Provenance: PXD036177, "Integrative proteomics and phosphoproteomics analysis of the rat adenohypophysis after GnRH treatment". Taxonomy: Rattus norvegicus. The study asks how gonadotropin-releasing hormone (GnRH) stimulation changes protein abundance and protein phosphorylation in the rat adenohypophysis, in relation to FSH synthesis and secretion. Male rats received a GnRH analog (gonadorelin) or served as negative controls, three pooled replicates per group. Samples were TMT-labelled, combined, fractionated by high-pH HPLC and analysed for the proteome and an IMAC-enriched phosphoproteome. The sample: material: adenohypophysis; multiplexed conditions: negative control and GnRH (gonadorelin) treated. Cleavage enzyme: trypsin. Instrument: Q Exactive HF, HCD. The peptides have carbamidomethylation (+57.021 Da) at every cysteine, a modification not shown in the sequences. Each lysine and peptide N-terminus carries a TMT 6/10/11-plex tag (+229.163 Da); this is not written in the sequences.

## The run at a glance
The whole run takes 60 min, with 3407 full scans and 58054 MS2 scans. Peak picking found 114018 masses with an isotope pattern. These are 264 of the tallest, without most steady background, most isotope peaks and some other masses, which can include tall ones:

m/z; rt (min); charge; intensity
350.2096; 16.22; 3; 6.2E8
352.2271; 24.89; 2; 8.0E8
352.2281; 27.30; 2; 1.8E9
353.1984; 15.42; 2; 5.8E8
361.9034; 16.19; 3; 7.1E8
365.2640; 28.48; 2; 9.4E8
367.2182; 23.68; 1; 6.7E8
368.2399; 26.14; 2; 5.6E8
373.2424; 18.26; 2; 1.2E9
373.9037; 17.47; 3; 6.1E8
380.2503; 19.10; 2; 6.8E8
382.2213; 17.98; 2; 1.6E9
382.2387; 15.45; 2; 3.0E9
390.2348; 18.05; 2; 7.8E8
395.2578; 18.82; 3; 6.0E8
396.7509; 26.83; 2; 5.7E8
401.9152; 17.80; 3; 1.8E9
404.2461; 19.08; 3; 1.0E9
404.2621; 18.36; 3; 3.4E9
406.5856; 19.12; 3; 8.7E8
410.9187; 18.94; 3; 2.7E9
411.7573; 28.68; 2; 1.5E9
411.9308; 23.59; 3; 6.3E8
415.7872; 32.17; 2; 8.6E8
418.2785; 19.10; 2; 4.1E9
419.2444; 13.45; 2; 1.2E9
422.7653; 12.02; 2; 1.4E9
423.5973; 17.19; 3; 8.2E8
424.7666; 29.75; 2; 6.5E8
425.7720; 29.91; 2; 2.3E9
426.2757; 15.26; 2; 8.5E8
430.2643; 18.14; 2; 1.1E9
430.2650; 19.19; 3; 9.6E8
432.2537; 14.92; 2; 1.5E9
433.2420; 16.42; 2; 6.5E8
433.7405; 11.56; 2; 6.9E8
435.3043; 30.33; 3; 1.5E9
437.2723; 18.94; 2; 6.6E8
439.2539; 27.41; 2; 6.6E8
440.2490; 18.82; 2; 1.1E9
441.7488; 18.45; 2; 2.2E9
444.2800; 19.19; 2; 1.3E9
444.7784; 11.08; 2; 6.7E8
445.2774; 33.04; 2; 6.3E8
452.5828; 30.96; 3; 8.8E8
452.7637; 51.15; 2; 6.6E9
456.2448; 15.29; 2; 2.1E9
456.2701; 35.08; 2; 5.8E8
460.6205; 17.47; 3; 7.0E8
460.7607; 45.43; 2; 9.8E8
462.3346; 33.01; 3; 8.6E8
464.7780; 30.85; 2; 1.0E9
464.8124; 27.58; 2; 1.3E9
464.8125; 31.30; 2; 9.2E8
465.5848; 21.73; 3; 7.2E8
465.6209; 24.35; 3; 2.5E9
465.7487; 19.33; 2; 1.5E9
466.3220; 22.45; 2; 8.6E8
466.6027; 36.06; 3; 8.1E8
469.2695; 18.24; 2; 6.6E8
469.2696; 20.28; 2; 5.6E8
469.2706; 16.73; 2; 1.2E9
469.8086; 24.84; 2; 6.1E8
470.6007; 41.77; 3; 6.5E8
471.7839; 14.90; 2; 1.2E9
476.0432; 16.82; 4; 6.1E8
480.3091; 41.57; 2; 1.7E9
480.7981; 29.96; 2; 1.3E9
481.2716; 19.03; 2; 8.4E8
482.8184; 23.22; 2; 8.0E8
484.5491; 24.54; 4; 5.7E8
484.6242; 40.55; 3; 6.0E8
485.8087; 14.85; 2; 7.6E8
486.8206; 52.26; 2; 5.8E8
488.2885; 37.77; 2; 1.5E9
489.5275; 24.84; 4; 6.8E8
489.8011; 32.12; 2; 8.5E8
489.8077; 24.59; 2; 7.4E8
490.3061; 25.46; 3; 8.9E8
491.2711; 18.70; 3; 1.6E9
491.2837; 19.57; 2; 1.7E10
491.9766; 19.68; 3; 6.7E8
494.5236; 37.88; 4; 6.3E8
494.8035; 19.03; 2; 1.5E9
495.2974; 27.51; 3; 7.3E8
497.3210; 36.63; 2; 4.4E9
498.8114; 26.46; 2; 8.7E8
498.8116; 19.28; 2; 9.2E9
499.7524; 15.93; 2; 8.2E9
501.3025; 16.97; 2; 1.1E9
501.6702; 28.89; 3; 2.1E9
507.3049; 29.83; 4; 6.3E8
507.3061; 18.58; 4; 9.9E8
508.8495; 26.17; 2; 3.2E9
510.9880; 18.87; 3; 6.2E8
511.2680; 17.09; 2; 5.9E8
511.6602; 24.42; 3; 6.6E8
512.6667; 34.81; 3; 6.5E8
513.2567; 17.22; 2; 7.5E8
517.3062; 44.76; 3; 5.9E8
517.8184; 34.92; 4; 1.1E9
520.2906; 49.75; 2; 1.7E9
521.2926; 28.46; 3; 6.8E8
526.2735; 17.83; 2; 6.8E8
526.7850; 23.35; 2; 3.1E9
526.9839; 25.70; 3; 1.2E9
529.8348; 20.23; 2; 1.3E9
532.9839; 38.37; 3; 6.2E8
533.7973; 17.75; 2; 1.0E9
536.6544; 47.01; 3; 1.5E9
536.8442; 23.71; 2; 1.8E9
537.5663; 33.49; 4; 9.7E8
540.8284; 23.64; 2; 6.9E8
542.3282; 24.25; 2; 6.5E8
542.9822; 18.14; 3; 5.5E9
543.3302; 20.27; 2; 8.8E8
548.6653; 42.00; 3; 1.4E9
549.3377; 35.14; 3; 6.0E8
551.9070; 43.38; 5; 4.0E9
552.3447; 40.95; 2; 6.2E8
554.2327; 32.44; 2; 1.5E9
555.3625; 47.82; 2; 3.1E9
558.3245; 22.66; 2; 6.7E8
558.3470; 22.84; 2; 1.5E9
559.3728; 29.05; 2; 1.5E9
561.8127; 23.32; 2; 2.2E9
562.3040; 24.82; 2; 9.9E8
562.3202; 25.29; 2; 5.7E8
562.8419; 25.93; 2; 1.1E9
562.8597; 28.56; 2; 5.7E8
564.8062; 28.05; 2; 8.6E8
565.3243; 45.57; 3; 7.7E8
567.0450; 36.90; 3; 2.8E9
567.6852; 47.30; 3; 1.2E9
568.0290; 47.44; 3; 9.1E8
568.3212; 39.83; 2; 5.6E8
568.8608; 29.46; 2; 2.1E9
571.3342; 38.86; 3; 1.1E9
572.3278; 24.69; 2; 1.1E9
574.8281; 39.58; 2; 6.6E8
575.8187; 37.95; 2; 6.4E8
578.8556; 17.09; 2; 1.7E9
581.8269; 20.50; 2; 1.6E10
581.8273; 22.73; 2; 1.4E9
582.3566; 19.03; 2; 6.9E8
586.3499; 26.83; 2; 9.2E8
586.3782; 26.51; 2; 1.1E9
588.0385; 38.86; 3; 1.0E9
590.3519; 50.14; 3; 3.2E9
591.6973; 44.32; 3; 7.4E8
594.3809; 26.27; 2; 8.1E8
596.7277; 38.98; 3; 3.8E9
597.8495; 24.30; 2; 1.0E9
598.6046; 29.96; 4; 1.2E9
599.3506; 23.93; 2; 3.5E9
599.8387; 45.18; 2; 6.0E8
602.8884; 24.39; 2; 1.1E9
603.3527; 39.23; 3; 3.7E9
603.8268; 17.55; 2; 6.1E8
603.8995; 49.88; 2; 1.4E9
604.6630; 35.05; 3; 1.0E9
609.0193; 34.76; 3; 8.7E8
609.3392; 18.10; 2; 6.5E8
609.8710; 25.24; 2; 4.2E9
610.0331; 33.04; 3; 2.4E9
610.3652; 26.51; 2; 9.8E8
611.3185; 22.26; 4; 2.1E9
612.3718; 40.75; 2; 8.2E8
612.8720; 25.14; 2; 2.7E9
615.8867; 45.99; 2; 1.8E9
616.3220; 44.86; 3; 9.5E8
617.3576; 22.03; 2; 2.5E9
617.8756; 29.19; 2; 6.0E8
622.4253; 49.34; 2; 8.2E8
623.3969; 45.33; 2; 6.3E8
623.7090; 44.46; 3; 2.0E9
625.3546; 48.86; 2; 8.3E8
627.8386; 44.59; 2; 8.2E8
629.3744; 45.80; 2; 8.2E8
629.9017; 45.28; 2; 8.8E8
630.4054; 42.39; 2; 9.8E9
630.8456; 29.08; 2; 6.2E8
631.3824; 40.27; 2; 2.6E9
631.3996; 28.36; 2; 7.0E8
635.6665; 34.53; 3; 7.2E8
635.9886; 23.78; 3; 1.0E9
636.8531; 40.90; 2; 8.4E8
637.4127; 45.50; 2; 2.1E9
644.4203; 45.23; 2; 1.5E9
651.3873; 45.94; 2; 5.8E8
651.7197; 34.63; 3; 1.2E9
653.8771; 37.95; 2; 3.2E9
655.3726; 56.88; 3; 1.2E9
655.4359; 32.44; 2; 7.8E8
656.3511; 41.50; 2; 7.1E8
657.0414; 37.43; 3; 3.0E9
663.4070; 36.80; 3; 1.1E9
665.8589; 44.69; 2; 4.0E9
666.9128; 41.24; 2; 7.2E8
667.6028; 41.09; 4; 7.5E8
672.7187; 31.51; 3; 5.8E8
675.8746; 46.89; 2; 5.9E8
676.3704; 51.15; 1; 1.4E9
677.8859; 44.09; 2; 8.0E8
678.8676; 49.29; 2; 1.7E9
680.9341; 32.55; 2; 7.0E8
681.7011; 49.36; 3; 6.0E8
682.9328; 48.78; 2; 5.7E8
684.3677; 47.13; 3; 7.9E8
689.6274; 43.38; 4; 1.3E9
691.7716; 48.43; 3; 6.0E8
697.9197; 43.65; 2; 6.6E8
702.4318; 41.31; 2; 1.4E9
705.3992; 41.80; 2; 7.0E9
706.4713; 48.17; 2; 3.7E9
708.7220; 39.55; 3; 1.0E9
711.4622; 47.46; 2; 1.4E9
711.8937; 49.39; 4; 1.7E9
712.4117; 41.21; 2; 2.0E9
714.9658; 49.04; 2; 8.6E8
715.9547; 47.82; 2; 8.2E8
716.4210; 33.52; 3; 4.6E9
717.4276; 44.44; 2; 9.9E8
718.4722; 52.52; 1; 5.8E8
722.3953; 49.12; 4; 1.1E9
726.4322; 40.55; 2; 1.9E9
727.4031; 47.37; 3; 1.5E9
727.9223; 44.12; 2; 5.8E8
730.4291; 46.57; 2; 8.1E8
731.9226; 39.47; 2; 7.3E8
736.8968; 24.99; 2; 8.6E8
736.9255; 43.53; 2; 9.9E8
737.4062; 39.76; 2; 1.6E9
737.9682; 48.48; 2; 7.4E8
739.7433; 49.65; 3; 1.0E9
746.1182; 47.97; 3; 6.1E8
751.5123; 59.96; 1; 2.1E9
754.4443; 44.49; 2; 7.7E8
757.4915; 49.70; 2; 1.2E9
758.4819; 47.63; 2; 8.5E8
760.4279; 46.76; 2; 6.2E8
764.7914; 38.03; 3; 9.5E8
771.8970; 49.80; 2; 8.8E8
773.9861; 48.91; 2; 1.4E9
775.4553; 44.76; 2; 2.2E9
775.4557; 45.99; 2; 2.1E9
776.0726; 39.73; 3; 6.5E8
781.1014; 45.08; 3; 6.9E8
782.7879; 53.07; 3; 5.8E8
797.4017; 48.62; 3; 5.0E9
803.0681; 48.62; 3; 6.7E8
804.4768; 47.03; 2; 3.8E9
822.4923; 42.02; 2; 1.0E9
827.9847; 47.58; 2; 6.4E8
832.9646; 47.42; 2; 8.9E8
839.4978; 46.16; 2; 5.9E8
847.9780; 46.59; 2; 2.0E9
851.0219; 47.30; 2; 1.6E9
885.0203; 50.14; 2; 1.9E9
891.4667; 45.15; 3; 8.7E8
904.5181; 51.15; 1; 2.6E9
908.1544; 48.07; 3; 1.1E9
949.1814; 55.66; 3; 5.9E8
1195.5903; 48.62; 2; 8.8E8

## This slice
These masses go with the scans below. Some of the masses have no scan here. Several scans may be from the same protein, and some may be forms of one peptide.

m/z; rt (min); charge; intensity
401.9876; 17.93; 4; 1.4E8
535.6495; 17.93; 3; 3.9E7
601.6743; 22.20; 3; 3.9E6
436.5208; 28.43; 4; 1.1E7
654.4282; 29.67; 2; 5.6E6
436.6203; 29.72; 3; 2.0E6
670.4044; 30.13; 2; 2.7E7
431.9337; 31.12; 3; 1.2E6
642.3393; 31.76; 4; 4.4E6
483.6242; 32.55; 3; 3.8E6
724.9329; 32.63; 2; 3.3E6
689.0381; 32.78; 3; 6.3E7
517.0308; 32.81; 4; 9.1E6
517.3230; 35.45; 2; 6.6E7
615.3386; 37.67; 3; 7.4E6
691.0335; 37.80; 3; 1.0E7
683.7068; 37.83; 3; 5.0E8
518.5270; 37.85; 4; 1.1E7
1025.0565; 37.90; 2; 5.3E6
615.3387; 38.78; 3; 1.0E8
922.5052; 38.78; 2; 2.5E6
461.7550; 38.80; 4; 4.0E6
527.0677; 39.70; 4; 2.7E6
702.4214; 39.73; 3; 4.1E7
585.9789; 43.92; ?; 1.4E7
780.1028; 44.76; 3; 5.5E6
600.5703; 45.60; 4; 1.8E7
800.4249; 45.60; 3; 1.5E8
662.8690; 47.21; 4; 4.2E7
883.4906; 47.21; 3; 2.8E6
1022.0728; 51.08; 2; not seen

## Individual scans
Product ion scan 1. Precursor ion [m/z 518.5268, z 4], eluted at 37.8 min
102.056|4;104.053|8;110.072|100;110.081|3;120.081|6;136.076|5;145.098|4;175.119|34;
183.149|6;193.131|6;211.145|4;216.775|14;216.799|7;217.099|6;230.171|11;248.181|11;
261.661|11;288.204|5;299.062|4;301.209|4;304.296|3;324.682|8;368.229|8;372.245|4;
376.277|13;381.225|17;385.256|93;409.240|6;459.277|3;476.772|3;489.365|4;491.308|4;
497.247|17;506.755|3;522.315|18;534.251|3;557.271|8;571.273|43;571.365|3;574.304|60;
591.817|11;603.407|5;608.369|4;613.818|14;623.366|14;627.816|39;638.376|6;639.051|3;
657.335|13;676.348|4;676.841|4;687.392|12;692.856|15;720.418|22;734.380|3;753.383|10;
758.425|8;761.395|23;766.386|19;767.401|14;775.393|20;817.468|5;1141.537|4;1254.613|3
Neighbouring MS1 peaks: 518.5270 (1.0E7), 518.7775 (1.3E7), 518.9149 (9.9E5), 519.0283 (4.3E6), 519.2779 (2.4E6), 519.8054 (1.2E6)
Peak annotations: y1 +R (175.119); y2 +I (288.204); y3 +P (385.256); y3^2+ (193.131); y4 +H (522.315); y4^2+ (261.661); y5 +T (623.366); y6 +P (720.418); y7 +P (817.468); y7^2+ (409.240); y10^2+ +TE(+21.98)L (591.817); y11^2+ +M (657.335); y12^2+ +A (692.856); b1 +A (301.209); b2 +A (372.245); b3 +S (459.277); b4 +D (574.304); b5 +I (687.392); b6 +A (758.425); b9 +MTE(+21.98) (1141.537); b10 +L (1254.613); y3-17 (368.229); internal LP-28 (183.149); internal LP (211.145); imm M (104.053); imm H (110.072); tag ion (230.171)
Proposed peptide: AASDIAMTELPPTHPIR, carrying a sodium ion in place of a proton (+21.982 Da) at an undetermined site, 90%

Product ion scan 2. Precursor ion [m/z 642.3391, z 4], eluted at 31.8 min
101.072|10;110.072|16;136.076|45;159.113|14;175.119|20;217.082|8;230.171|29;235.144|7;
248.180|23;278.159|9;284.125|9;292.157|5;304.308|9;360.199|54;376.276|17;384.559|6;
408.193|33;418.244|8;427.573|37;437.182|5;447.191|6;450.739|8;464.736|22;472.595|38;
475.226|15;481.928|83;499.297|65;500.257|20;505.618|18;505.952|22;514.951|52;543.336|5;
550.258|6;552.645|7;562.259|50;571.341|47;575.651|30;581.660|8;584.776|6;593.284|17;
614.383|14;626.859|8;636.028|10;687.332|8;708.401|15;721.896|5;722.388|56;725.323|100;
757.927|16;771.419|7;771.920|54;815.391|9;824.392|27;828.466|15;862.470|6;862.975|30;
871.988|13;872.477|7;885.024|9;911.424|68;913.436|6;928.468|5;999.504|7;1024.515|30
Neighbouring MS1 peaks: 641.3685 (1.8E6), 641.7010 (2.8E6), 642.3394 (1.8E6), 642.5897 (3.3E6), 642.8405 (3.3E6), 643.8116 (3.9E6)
Peak annotations: y1 +R (175.119); y3 +GQ (360.199); y4 +D (475.226); y5 +S (562.259); y6 +Y (725.323); y7 +V (824.392); y8 +S (911.424); y9 +L (1024.515); b3^2+ +ESH (292.157); b5^2+ +GK (499.297); b7^3+ +PG (384.559); b8^3+ +E (427.573); b9^2+ +Y (722.388); b9^3+ (481.928); b10^2+ +V (771.920); b10^3+ (514.951); b11^2+ +L (828.466); b11^3+ (552.645); b12^2+ +S (871.988); b12^3+ (581.660); b12-18^2+ (862.975); internal PGE (284.125); internal PGEY (447.191); imm Q (101.072); imm H (110.072); imm Y (136.076); tag ion (230.171)
Proposed peptide: ESHGKPGEYVLSVYSDGQR, 99%

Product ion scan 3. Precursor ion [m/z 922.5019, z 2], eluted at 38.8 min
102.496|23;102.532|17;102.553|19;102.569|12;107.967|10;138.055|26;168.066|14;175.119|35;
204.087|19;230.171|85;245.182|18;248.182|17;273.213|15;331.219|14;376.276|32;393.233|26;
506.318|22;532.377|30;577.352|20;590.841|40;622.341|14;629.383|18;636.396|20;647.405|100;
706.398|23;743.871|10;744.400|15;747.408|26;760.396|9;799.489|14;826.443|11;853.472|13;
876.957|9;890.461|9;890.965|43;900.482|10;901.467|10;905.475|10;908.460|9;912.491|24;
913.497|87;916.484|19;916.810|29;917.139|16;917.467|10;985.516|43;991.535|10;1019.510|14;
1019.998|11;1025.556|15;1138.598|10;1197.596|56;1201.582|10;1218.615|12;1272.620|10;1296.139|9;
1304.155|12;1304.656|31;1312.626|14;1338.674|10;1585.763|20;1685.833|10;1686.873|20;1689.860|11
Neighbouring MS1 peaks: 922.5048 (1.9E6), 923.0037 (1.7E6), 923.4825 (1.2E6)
Peak annotations: y1 +K (376.276); y2 +R (532.377); y3 +D (647.405); y7 (991.535); y8 +F (1138.598); y10 +AE (1338.674); b1 +Y (393.233); b2 +L (506.318); b3 +A (577.352); b4 +E (706.398); b5 +F (853.472); b7 +AT (1025.556); b9 +GN(+0.98) (1197.596); b10 +D (1312.626); precursor-18^2+ (913.497); tag ion (230.171)
Proposed peptide: YLAEFATGN(+0.98)DRK, 99%

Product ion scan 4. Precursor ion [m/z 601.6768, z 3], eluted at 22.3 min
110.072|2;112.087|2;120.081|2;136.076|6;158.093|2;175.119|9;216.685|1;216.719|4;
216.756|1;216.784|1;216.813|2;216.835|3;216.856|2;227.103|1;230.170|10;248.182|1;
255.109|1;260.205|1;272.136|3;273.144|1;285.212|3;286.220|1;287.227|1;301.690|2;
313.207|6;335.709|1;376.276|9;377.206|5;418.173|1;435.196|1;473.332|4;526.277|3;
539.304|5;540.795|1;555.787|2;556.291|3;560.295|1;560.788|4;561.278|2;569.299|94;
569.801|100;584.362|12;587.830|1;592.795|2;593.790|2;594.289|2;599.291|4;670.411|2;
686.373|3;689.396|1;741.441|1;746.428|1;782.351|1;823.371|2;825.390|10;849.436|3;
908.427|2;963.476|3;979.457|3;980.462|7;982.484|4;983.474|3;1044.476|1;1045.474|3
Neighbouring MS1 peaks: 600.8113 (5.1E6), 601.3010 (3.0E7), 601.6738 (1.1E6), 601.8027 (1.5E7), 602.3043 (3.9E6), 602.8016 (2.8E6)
Peak annotations: y1 +K (376.276); y3^2+ +PE (301.690); y4 +S (689.396); y5 +G (746.428); b4 (670.411); b5 +A (741.441); y3-18 (584.362); tag ion (230.170)
Proposed peptide: QQLAAGTSAGSPEK, 90%

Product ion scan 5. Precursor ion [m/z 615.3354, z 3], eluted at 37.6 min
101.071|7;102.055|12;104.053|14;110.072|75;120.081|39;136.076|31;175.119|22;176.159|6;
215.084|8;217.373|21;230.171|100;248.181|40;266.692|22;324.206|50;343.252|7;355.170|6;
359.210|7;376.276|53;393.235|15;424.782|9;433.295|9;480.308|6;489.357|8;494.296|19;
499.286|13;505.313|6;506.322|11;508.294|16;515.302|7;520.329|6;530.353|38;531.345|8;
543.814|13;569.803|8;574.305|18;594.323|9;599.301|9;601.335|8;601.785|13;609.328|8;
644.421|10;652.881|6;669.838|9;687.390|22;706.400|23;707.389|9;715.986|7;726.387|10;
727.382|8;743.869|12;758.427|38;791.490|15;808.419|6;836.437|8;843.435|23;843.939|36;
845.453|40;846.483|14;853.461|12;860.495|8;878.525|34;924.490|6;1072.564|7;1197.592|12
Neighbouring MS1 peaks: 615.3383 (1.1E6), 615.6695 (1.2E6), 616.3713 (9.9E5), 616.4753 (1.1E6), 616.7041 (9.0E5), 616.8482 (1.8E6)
The same neutral mass as scan 3, in a different charge state. The peaks in common include that scan's b1, b2, b4, b5, b9 and y1.
Peak annotations: y1 +K (376.276); y2^2+ +R (266.692); y3^2+ +D (324.206); y8^2+ (569.803); y10^2+ +AE (669.838); y11^2+ +L (726.387); b1 +Y (393.235); b2 +L (506.322); b4 +AE (706.400); b5 +F (853.461); b6 +A (924.490); b9 +TGN(+0.98) (1197.592); precursor-18^3+ (609.328); imm E (102.055); imm F (120.081); imm Y (136.076); tag ion (230.171)
Proposed peptide: YLAEFATGN(+0.98)DRK, 98%

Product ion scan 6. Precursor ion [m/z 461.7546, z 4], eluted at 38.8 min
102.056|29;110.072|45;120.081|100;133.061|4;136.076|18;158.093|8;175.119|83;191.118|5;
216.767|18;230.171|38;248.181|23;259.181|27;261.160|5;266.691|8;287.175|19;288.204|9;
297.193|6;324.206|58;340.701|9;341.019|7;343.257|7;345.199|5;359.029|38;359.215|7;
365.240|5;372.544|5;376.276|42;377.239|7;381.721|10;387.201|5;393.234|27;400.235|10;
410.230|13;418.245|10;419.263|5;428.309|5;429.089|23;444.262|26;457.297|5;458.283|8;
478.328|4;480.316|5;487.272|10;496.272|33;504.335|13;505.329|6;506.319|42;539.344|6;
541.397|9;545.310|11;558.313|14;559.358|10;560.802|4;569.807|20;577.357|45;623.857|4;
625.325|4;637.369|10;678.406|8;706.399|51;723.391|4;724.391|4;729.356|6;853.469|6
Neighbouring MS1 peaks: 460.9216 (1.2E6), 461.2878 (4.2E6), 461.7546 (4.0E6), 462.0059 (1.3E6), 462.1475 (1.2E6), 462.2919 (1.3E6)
The same neutral mass as scan 3, in a different charge state and at about the same time. Shared peaks include that scan's b1, b2, b3, b4, b5 and y1.
Peak annotations: y1 +K (376.276); y2^2+ +R (266.691); y3^2+ +D (324.206); y4^2+ +N(+0.98) (381.721); y5^2+ +G (410.230); y7^2+ +AT (496.272); y8^2+ +F (569.807); b1 +Y (393.234); b2 +L (506.319); b3 +A (577.357); b4 +E (706.399); b5 +F (853.469); y7-18^2+ (487.272); y8-18^2+ (560.802); y9-18^2+ (625.325); a1 (365.240); a2 (478.328); a4 (678.406); imm E (102.056); imm F (120.081); imm Y (136.076); tag ion (230.171)
Proposed peptide: YLAEFATGN(+0.98)DRK, 99%

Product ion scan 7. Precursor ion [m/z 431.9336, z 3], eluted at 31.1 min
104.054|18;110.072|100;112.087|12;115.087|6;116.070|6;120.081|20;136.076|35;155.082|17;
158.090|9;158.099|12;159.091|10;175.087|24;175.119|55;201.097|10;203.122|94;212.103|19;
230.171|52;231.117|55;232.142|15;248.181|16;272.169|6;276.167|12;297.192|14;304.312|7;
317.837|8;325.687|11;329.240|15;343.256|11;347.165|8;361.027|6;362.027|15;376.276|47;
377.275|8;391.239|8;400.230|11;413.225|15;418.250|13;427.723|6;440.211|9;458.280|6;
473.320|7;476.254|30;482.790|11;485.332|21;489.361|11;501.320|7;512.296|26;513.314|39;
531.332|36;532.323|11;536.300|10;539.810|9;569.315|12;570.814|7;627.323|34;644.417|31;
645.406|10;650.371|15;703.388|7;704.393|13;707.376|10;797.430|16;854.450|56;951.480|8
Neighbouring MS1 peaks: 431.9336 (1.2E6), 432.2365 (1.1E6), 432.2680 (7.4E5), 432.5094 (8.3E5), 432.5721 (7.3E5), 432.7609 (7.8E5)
Peak annotations: y1 +R (175.119); y2 +P (272.169); y3 +Q (400.230); y4 +L (513.314); y5 +H (650.371); y5^2+ (325.687); b2 +TS (418.250); b3 +L (531.332); b4 +L (644.417); b5^2+ +H (391.239); y1-17 (158.090); imm H (110.072); imm R-17 (112.087); tag ion (230.171)
Proposed peptide: TSLLHLQPR, 99%

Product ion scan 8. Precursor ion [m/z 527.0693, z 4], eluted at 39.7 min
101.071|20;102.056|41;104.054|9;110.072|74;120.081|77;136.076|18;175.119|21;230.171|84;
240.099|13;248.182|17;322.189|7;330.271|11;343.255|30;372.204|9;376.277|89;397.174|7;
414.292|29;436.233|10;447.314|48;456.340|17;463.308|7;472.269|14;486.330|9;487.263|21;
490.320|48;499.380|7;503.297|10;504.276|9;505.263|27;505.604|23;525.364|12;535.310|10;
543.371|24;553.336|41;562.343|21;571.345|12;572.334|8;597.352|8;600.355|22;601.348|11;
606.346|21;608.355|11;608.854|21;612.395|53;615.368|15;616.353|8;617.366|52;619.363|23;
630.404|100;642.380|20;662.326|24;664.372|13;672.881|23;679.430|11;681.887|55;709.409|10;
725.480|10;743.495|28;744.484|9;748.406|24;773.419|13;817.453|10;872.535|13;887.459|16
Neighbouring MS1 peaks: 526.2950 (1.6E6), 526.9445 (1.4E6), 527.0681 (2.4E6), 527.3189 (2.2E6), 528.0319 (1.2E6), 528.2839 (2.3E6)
Peak annotations: y1 +K (376.277); y2 +N (490.320); y3 +E (619.363); y4 +E (748.406); y5^2+ +K (553.336); y6^2+ +Q (617.366); y7^2+ +E (681.887); b1 +I (343.255); b2 +I (456.340); b3 +S (543.371); b4 +S (630.404); b5 +I (743.495); b6 +E (872.535); b8^2+ +QK (679.430); y3-18 (601.348); y6-18^2+ (608.355); y6-17^2+ (608.854); y7-18^2+ (672.881); b3-18 (525.364); b4-18 (612.395); b5-18 (725.480); internal EQK (615.368); internal KEE (616.353); imm Q (101.071); imm E (102.056); tag ion (230.171)
Proposed peptide: IISSIEQKEENK, 99%

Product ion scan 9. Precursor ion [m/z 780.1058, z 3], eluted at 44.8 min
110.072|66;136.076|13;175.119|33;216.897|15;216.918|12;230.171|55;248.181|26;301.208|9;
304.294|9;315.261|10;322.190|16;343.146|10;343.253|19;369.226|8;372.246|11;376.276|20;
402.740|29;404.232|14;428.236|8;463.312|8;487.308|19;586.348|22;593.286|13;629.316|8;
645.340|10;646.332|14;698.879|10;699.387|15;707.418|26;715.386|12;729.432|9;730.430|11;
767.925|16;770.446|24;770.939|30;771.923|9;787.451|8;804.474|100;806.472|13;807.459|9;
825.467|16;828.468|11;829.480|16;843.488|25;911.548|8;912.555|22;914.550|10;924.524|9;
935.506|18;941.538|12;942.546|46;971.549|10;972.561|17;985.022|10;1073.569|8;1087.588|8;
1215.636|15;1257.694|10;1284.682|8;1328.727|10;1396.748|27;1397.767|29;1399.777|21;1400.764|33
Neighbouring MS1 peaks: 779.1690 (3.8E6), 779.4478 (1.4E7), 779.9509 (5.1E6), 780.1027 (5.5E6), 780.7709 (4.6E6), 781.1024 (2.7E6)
Peak annotations: y1 +R (175.119); y7 (707.418); y8 +P (804.474); y8^2+ (402.740); y9 +H (941.538); y14 (1396.748); y14^2+ (698.879); b1 +L (343.253); b3 +GS (487.308); b8 (942.546); b12 (1284.682); b13 +L (1397.767); b14^2+ +H (767.925); y8-17 (787.451); b7-18 (825.467); a1 (315.261); a8 (914.550); internal PGMG (343.146); internal PGMGLH (593.286); imm H (110.072); tag ion (230.171); y14^2+ M+1 (699.387)
Proposed peptide: LGSPATSVPGMGLHPPGPPLAR, 90%

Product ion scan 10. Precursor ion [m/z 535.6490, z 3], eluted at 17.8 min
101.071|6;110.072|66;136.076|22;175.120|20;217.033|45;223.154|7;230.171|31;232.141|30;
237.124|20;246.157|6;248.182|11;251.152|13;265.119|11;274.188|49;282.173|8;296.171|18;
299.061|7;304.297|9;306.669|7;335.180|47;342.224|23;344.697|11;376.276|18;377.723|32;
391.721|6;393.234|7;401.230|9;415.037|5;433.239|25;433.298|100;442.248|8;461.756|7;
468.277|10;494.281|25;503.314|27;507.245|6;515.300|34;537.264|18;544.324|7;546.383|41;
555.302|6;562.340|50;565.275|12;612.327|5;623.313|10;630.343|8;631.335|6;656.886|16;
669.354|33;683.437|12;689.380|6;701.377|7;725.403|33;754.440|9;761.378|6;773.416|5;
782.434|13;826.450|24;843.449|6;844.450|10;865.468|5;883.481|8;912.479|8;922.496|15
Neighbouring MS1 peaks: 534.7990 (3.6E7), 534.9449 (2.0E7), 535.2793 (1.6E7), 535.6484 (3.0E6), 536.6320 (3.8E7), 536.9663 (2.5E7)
Peak annotations: y1 +K (376.276); y2 +G (433.298); y3 +L (546.383); y4 +H (683.437); y4^2+ (342.224); b1 +Y (393.234); b2 +T (494.281); b6 (922.496); b6^2+ (461.756); imm H (110.072); imm Y (136.076); tag ion (230.171)
Proposed peptide: YTPPPHHLGK, 99%
Likely co-fragmented peptide: THSGGITYEGK [z=3] - b2 (468.277); y3 (562.340); b4 (612.327); b5 (669.354); y4 (725.403); b6 (782.434); y5 (826.450); b7 (883.481)

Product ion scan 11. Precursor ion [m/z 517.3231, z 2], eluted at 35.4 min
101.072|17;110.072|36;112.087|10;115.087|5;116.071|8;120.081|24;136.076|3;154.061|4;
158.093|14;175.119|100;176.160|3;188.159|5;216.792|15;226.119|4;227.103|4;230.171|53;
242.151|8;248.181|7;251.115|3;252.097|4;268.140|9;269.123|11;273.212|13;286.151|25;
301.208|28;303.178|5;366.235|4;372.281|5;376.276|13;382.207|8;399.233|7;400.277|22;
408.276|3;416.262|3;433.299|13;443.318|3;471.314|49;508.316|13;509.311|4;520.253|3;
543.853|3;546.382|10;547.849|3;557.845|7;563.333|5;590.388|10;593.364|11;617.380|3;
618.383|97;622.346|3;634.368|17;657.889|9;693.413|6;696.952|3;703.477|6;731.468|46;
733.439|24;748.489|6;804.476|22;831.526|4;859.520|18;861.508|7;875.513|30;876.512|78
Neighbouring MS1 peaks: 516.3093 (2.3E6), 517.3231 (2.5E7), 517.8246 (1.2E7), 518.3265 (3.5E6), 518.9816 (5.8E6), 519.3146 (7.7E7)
Peak annotations: y1 +R (175.119); y2 +Q (303.178); y3 +L (416.262); y4 +F (563.333); y5 +A (634.368); y6 +V (733.439); b1 +A (301.208); b2 +V (400.277); b3 +A (471.314); b4 +F (618.383); b5 +L (731.468); b6 +Q (859.520); y1-17 (158.093); y2-17 (286.151); y3-17 (399.233); a1 (273.212); a2 (372.281); a3 (443.318); a4 (590.388); a6 (831.526); precursor-18^2+ (508.316); internal LQ (242.151); imm Q (101.072); imm R-17 (112.087); imm F (120.081); tag ion (230.171)
Proposed peptide: AVAFLQR, 85%

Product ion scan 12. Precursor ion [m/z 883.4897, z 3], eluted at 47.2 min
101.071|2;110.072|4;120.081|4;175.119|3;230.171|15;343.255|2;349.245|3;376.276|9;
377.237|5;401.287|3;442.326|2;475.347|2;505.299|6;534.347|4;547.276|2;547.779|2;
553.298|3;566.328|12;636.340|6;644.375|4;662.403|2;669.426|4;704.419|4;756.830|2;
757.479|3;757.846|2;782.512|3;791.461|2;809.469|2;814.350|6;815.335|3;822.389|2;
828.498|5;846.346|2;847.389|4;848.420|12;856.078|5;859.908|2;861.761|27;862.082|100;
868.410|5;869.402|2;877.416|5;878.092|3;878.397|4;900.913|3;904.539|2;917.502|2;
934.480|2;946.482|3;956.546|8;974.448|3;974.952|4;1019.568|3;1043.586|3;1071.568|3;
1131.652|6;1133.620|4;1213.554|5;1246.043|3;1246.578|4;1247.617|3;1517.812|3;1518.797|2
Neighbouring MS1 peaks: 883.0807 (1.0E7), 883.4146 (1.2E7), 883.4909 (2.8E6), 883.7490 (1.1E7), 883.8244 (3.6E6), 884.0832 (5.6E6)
Peak annotations: y1 +K (376.276); y2 +V (475.347); y4 +GH (669.426); y5 +I (782.512); y8 +PHD (1131.652); y8^2+ (566.328); b1 +I (343.255); b2 +V (442.326); b4 +FD (704.419); b5 +S (791.461); b6 +I (904.539); b7 +D (1019.568); b8 +N (1133.620); b12 (1517.812); imm H (110.072); imm F (120.081); tag ion (230.171)
Proposed peptide: IVFDSIDNLEAAPHDIGHVK, 99%

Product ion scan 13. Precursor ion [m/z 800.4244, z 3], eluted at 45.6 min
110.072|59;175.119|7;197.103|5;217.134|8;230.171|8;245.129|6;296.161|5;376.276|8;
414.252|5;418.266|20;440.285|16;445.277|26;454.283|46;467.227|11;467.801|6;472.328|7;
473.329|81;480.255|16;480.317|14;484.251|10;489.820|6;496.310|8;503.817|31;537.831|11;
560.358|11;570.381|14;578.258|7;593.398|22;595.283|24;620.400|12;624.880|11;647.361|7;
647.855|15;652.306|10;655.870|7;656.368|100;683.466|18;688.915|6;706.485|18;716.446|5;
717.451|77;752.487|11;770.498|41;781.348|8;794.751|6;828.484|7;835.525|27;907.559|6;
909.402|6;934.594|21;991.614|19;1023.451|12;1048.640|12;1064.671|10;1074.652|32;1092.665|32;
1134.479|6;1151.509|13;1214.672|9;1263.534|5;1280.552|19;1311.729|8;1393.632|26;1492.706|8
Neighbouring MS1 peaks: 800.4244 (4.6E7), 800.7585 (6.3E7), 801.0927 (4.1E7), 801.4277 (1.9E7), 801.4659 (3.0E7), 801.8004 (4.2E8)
Peak annotations: y1 +R (175.119); y4 +AAY (480.255); y5 +D (595.283); y6 +G (652.306); y7 +E (781.348); y8 +Q (909.402); y9 +N (1023.451); y10 +Q (1151.509); y11 +E (1280.552); y12 +L (1393.632); y13 +V (1492.706); b4 (570.381); b5 +I (683.466); b6 +S (770.498); b7 +H (907.559); b7^2+ (454.283); b8^2+ +V (503.817); b9^2+ +L (560.358); b10^2+ +E (624.880); b11^2+ +Q (688.915); y5-17 (578.258); y10-17 (1134.479); y11-17 (1263.534); b6-18 (752.487); b7-18^2+ (445.277); precursor-17^3+ (794.751); imm H (110.072); tag ion (230.171)
Proposed peptide: AVGLISHVLEQNQEGDAAYR, 99%

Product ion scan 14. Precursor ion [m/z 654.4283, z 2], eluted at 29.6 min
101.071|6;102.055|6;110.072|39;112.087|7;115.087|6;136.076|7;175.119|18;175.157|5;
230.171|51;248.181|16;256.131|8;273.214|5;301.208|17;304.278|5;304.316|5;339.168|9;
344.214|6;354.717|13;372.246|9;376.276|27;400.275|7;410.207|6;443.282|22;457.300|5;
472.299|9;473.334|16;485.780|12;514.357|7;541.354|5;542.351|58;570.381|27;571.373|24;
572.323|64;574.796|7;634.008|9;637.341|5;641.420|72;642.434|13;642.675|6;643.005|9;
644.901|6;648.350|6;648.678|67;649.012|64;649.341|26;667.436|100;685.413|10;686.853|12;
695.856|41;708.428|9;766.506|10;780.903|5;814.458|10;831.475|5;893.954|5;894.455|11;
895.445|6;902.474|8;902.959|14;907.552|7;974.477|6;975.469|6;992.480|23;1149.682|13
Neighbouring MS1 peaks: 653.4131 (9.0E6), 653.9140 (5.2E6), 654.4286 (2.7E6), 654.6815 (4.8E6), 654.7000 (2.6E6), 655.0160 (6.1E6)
Peak annotations: y1 +K (376.276); y2 +P (473.334); y3 +P (570.381); y4 +P (667.436); y5 +V (766.506); b1 +A (301.208); b2 +A (372.246); b3 +A (443.282); b4 +V (542.351); b5 +V (641.420); a1 (273.214); a4 (514.357); tag ion (230.171)
Proposed peptide: AAAVVPPPK, 99%

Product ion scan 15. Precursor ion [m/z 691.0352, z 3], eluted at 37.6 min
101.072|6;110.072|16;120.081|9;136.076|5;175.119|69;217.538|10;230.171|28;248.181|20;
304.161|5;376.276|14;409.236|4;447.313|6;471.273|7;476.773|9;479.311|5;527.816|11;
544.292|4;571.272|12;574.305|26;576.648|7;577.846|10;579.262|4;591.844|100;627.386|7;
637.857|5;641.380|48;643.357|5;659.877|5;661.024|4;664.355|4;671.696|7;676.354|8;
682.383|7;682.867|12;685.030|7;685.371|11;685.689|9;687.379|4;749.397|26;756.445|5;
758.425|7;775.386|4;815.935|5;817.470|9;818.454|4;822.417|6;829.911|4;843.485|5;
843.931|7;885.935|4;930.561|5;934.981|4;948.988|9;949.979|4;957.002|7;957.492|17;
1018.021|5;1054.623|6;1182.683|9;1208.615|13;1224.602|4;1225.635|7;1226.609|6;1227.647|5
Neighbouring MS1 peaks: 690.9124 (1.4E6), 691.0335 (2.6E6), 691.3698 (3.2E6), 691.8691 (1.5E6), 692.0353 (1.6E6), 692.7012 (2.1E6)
The same neutral mass as scan 1, at another charge and at about the same time. Shared peaks include that scan's b4, b5, b6, y1, y7 and y7^2+.
Peak annotations: y1 +R (175.119); y7 (817.470); y7^2+ (409.236); y8 +L (930.561); y13^2+ (749.397); y16^2+ +ASD (885.935); b4 (574.305); b5 +I (687.379); b6 +A (758.425); b14^2+ (843.931); b16^2+ +PI (948.988); precursor-18^3+ (685.030); internal PPTHPI (643.357); imm H (110.072); tag ion (230.171); precursor-18^3+ M+1 (685.371)
Proposed peptide: AASDIAMTELPPTHPIR with a sodium ion in place of a proton (+21.982 Da) (unlocalised), 90%

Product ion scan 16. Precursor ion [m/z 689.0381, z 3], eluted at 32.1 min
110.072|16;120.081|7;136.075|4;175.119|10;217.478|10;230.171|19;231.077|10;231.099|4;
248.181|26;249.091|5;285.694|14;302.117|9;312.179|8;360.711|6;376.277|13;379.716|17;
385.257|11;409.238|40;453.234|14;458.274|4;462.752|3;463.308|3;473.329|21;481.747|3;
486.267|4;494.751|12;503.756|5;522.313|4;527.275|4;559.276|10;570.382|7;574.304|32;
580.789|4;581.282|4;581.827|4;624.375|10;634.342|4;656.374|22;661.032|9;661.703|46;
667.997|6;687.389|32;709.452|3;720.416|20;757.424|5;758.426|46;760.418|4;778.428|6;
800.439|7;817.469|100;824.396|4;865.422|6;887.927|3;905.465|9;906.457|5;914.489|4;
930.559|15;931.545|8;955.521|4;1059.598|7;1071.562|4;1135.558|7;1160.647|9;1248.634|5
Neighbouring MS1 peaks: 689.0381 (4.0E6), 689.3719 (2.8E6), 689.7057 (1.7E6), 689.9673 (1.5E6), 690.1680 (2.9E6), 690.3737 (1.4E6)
Compared with scan 1, this peptide measures about 5.99 Da lighter. Shared peaks include scan 1's b5, b6, y1, y3, y4, y6, y7 and y7^2+. Moved by the same mass: that scan's b9 to 1135.558, b10 to 1248.634.
Peak annotations: y1 +R (175.119); y3 +PI (385.257); y4 +H (522.313); y6 +PT (720.416); y6^2+ (360.711); y7 +P (817.469); y7^2+ (409.238); y8 +L (930.559); y9 +E (1059.598); y10 +T (1160.647); b4 (574.304); b5 +I (687.389); b6 +A (758.426); b7 +M(+15.99) (905.465); b9 +TE (1135.558); b10 +L (1248.634); y7-17 (800.439); internal TE (231.099); internal M(+15.99)T (249.091); imm H (110.072); tag ion (230.171)
Proposed peptide: AASDIAM(+15.99)TELPPTHPIR, 99%

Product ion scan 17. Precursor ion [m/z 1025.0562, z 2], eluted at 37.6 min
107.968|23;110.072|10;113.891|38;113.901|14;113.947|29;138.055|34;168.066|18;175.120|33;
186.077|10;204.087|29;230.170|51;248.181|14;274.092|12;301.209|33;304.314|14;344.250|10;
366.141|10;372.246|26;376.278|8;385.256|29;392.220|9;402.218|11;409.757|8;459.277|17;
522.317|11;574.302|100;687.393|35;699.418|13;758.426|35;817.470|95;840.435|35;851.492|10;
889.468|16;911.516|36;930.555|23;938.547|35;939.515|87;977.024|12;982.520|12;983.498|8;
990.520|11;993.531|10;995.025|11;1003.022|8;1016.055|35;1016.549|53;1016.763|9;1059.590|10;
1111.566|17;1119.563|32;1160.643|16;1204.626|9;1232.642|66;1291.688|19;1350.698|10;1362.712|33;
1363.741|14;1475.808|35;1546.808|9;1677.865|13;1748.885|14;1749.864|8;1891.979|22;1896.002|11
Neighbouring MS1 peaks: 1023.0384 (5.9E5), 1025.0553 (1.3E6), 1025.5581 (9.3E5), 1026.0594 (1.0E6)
Against scan 16, the neutral mass is about 15.99 Da lighter. Recurring here: that scan's b6, y1, y3, y4, y7, y8, y9 and y10. Moved by the same mass: scan 16's b7 to 889.468, b9 to 1119.563, b10 to 1232.642.
Peak annotations: y1 +R (175.120); y3 +PI (385.256); y4 +H (522.317); y7 +PPT (817.470); y8 +L (930.555); y9 +E (1059.590); y10 +T (1160.643); y11 +M (1291.688); y12 +A (1362.712); y13 +I (1475.808); y15 +SD (1677.865); b1 +A (301.209); b2 +A (372.246); b3 +S (459.277); b4 +D (574.302); b5 +I (687.393); b6 +A (758.426); b7 +M (889.468); b8 +T (990.520); b9 +E (1119.563); b10 +L (1232.642); a2 (344.250); precursor-18^2+ (1016.055); precursor-17^2+ (1016.549); imm H (110.072); tag ion (230.170)
Proposed peptide: AASDIAMTELPPTHPIR, 99%

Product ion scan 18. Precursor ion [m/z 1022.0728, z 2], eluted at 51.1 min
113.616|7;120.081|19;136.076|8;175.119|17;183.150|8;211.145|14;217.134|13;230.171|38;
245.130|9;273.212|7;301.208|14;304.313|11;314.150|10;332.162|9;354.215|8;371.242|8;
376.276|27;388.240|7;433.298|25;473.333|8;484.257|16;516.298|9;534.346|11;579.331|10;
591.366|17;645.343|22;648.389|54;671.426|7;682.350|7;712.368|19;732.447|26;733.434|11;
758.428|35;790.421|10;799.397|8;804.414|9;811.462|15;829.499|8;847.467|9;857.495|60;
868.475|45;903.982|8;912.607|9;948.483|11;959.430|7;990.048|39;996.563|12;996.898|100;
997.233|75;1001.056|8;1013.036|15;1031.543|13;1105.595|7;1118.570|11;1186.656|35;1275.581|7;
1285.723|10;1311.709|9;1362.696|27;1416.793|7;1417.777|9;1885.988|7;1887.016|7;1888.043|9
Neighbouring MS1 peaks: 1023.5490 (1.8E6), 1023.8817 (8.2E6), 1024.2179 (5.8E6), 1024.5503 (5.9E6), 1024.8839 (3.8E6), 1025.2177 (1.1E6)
Peak annotations: y1 +R (175.119); y3 +PV (371.242); y6 +FIT (732.447); y7 +D (847.467); y10 +PIE (1186.656); y11 +V (1285.723); b1 +A (301.208); b2 +S (388.240); b3 +Q (516.298); b4 +E (645.343); b5 +L (758.428); b6 +V (857.495); b10 (1311.709); y3-17 (354.215); a1 (273.212); a6 (829.499); imm F (120.081); tag ion (230.171)
Proposed peptide: ASQELVPIEDFITPVR, 99%

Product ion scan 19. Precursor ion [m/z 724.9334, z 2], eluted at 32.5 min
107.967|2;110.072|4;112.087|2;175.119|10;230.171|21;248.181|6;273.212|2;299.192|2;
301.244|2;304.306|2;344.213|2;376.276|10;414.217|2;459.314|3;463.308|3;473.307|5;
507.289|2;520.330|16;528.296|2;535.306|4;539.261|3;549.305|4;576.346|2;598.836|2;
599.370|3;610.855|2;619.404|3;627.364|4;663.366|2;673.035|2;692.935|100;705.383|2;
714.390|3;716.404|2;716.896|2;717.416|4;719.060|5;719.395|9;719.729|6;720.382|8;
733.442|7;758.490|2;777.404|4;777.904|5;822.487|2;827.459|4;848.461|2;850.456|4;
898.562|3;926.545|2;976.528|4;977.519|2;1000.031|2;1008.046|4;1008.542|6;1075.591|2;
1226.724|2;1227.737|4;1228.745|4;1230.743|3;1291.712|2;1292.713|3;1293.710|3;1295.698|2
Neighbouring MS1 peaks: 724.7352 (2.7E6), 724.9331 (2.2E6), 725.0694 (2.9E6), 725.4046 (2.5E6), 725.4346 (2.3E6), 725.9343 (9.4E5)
Peak annotations: y1 +K (376.276); y5 (822.487); b2 +GG (344.213); b4 +PS (528.296); b5 +V (627.364); b6 +S (714.390); b8 +IV (926.545); y2-64 (459.314); y5-64 (758.490); a5 (599.370); precursor-17^2+ (716.404); tag ion (230.171)
Proposed peptide: GGPSVSIVM(+15.99)K, 90%

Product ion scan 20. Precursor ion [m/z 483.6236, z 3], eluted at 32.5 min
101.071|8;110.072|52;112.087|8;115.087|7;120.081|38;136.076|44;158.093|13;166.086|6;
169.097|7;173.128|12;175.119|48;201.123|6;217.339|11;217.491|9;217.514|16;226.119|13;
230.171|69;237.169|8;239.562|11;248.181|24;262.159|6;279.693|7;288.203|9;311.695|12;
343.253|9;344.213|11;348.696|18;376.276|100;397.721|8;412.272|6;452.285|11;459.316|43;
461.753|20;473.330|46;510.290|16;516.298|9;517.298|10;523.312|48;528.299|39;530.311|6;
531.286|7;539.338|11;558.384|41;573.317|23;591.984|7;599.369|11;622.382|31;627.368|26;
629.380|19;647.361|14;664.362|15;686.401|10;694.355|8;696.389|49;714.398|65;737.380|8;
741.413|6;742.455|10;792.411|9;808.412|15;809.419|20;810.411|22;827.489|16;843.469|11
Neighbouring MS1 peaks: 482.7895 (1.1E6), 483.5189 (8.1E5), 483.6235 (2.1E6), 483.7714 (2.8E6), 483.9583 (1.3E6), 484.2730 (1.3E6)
The same neutral mass as scan 19, at another charge and at about the same time. Recurring here: scan 19's b2, b4, b5, b6 and y1.
Peak annotations: y1 +K (376.276); y2 +M(+15.99) (523.312); y2^2+ (262.159); y3 +V (622.382); y3^2+ (311.695); b2 +GG (344.213); b4 +PS (528.299); b5 +V (627.368); b6 +S (714.398); b7 +I (827.489); y2-64 (459.316); y3-64 (558.384); y3-64^2+ (279.693); y6-18^2+ (452.285); b4-18 (510.290); b6-18 (696.389); a5 (599.369); a6 (686.401); tag ion (230.171)
Proposed peptide: GGPSVSIVM(+15.99)K, 99%

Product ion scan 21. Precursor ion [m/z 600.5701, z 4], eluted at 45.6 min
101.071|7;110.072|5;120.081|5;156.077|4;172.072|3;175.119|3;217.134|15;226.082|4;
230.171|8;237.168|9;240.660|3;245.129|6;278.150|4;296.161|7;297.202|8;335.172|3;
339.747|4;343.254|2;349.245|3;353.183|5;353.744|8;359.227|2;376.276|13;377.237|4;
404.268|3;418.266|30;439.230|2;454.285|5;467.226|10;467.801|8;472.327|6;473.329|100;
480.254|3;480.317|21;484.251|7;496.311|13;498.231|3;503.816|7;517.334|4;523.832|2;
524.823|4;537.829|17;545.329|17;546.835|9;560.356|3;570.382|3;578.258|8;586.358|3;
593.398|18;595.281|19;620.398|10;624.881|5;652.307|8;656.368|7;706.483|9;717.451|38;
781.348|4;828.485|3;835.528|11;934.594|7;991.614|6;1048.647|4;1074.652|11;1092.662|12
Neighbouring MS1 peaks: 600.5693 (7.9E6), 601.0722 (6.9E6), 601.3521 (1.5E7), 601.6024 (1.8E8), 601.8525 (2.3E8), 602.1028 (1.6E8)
The same neutral mass as scan 13, at another charge and at about the same time. Shared peaks include scan 13's b8^2+, b9^2+, b10^2+, y1, y4, y5, y6 and y7.
Peak annotations: y1 +R (175.119); y4 +AAY (480.254); y5 +D (595.281); y6 +G (652.307); y7 +E (781.348); b4 (570.382); b7^2+ +ISH (454.285); b8^2+ +V (503.816); b9^2+ +L (560.356); b10^2+ +E (624.881); y5-17 (578.258); imm Q (101.071); imm H (110.072); tag ion (230.171)
Proposed peptide: AVGLISHVLEQNQEGDAAYR, 90%

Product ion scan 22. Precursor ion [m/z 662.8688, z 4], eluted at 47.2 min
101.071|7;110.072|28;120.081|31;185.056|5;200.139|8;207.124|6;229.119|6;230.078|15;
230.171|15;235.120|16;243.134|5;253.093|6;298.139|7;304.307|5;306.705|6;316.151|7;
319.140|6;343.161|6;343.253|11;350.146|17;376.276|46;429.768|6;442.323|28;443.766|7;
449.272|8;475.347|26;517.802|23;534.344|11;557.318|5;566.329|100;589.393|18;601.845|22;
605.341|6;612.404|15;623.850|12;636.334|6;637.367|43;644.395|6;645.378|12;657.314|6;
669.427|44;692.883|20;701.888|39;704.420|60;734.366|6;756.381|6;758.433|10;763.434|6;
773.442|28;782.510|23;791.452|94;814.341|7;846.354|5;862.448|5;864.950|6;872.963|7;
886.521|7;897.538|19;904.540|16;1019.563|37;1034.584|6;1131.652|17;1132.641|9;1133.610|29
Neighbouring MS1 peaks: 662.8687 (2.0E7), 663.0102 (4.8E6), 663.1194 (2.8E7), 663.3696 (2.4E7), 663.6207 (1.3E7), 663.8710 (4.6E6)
The same neutral mass as scan 12, at another charge and at about the same time. The peaks in common include scan 12's b7, b8, y1, y2, y4, y5, y8 and y8^2+.
Peak annotations: y1 +K (376.276); y2 +V (475.347); y3 +H (612.404); y3^2+ (306.705); y4 +G (669.427); y5 +I (782.510); y6 +D (897.538); y6^2+ (449.272); y7^2+ +H (517.802); y8 +P (1131.652); y8^2+ (566.329); y9^2+ +A (601.845); y10^2+ +A (637.367); y11^2+ +E (701.888); y12^2+ +L (758.433); y14^2+ +DN (872.963); b1 +I (343.253); b2 +V (442.323); b3 +F (589.393); b4 +D (704.420); b5 +S (791.452); b6 +I (904.540); b7 +D (1019.563); b8 +N (1133.610); y8-18^2+ (557.318); y11-18^2+ (692.883); b5-18 (773.442); b6-18 (886.521); internal PH-28 (207.124); internal ID (229.119); internal DN (230.078); internal PH (235.120); internal LE (243.134); internal HD (253.093); internal DSI-18 (298.139); internal DSI (316.151); internal IDN (343.161); internal PHD (350.146); internal PHDIGH (657.314); imm H (110.072); imm F (120.081); tag ion (230.171)
Proposed peptide: IVFDSIDNLEAAPHDIGHVK, 99%

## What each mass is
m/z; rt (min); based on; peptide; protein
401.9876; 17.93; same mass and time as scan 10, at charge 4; YTPPPHHLGK; NADH dehydrogenase [ubiquinone] iron-sulfur protein 5 (A6IS32)
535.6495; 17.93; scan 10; YTPPPHHLGK; NADH dehydrogenase [ubiquinone] iron-sulfur protein 5 (A6IS32)
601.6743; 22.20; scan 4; QQLAAGTSAGSPEK; Treacher Collins Franceschetti syndrome 1, homolog (Predicted), isoform CRA_a (A6IXE0)
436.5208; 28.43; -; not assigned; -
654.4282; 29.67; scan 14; AAAVVPPPK; Treacher Collins Franceschetti syndrome 1, homolog (Predicted), isoform CRA_a (A6IXE0)
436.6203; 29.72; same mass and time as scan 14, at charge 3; AAAVVPPPK; Treacher Collins Franceschetti syndrome 1, homolog (Predicted), isoform CRA_a (A6IXE0)
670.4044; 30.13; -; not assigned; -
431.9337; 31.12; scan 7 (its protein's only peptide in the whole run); TSLLHLQPR; Tulp4 (rests on one peptide)
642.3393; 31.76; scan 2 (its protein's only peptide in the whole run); ESHGKPGEYVLSVYSDGQR; Fer (rests on one peptide)
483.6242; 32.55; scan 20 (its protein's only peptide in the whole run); GGPSVSIVM(+15.99)K; Tapbpl (rests on one peptide)
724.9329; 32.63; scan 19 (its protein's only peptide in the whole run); GGPSVSIVM(+15.99)K; Tapbpl (rests on one peptide)
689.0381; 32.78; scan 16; AASDIAM(+15.99)TELPPTHPIR; Ywhae
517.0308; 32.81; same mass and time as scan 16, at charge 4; AASDIAM(+15.99)TELPPTHPIR; Ywhae
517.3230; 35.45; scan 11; AVAFLQR; -
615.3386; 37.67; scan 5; YLAEFATGN(+0.98)DRK; Ywhae
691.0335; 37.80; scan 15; AASDIAMTELPPTHPIR + a sodium ion in place of a proton (+21.982 Da) (site open); Ywhae
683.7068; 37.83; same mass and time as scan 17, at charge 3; AASDIAMTELPPTHPIR; Ywhae
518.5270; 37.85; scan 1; AASDIAMTELPPTHPIR plus a sodium ion in place of a proton (+21.982 Da), site not determined; Ywhae
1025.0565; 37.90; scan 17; AASDIAMTELPPTHPIR; Ywhae
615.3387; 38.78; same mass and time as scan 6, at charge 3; YLAEFATGN(+0.98)DRK; Ywhae
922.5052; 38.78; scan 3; YLAEFATGN(+0.98)DRK; Ywhae
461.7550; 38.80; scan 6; YLAEFATGN(+0.98)DRK; Ywhae
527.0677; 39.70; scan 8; IISSIEQKEENK; Ywhae
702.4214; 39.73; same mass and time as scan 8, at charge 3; IISSIEQKEENK; Ywhae
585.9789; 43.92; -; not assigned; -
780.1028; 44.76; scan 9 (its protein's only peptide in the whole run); LGSPATSVPGMGLHPPGPPLAR; Lnpk (rests on one peptide)
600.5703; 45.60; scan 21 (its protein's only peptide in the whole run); AVGLISHVLEQNQEGDAAYR; Auh (rests on one peptide)
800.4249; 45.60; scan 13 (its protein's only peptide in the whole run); AVGLISHVLEQNQEGDAAYR; Auh (rests on one peptide)
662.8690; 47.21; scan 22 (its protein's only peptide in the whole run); IVFDSIDNLEAAPHDIGHVK; Nagk (rests on one peptide)
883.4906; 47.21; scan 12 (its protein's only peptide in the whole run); IVFDSIDNLEAAPHDIGHVK; Nagk (rests on one peptide)
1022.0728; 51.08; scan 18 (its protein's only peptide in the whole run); ASQELVPIEDFITPVR; Mrpl40 (rests on one peptide)

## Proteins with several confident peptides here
- Scans 1, 3, 5, 6, 8, 15, 16 and 17: 3 peptides of 14-3-3 protein epsilon (Ywhae, P62260). These scans cover residues 62-73, 131-142 and 154-170 of its 255 residues.
- Scans 4 and 14: 2 peptides of Treacher Collins Franceschetti syndrome 1, homolog (Predicted), isoform CRA_a (Tcof1_predicted, A6IXE0). These scans cover residues 701-709 and 1244-1257 of its 1395 residues.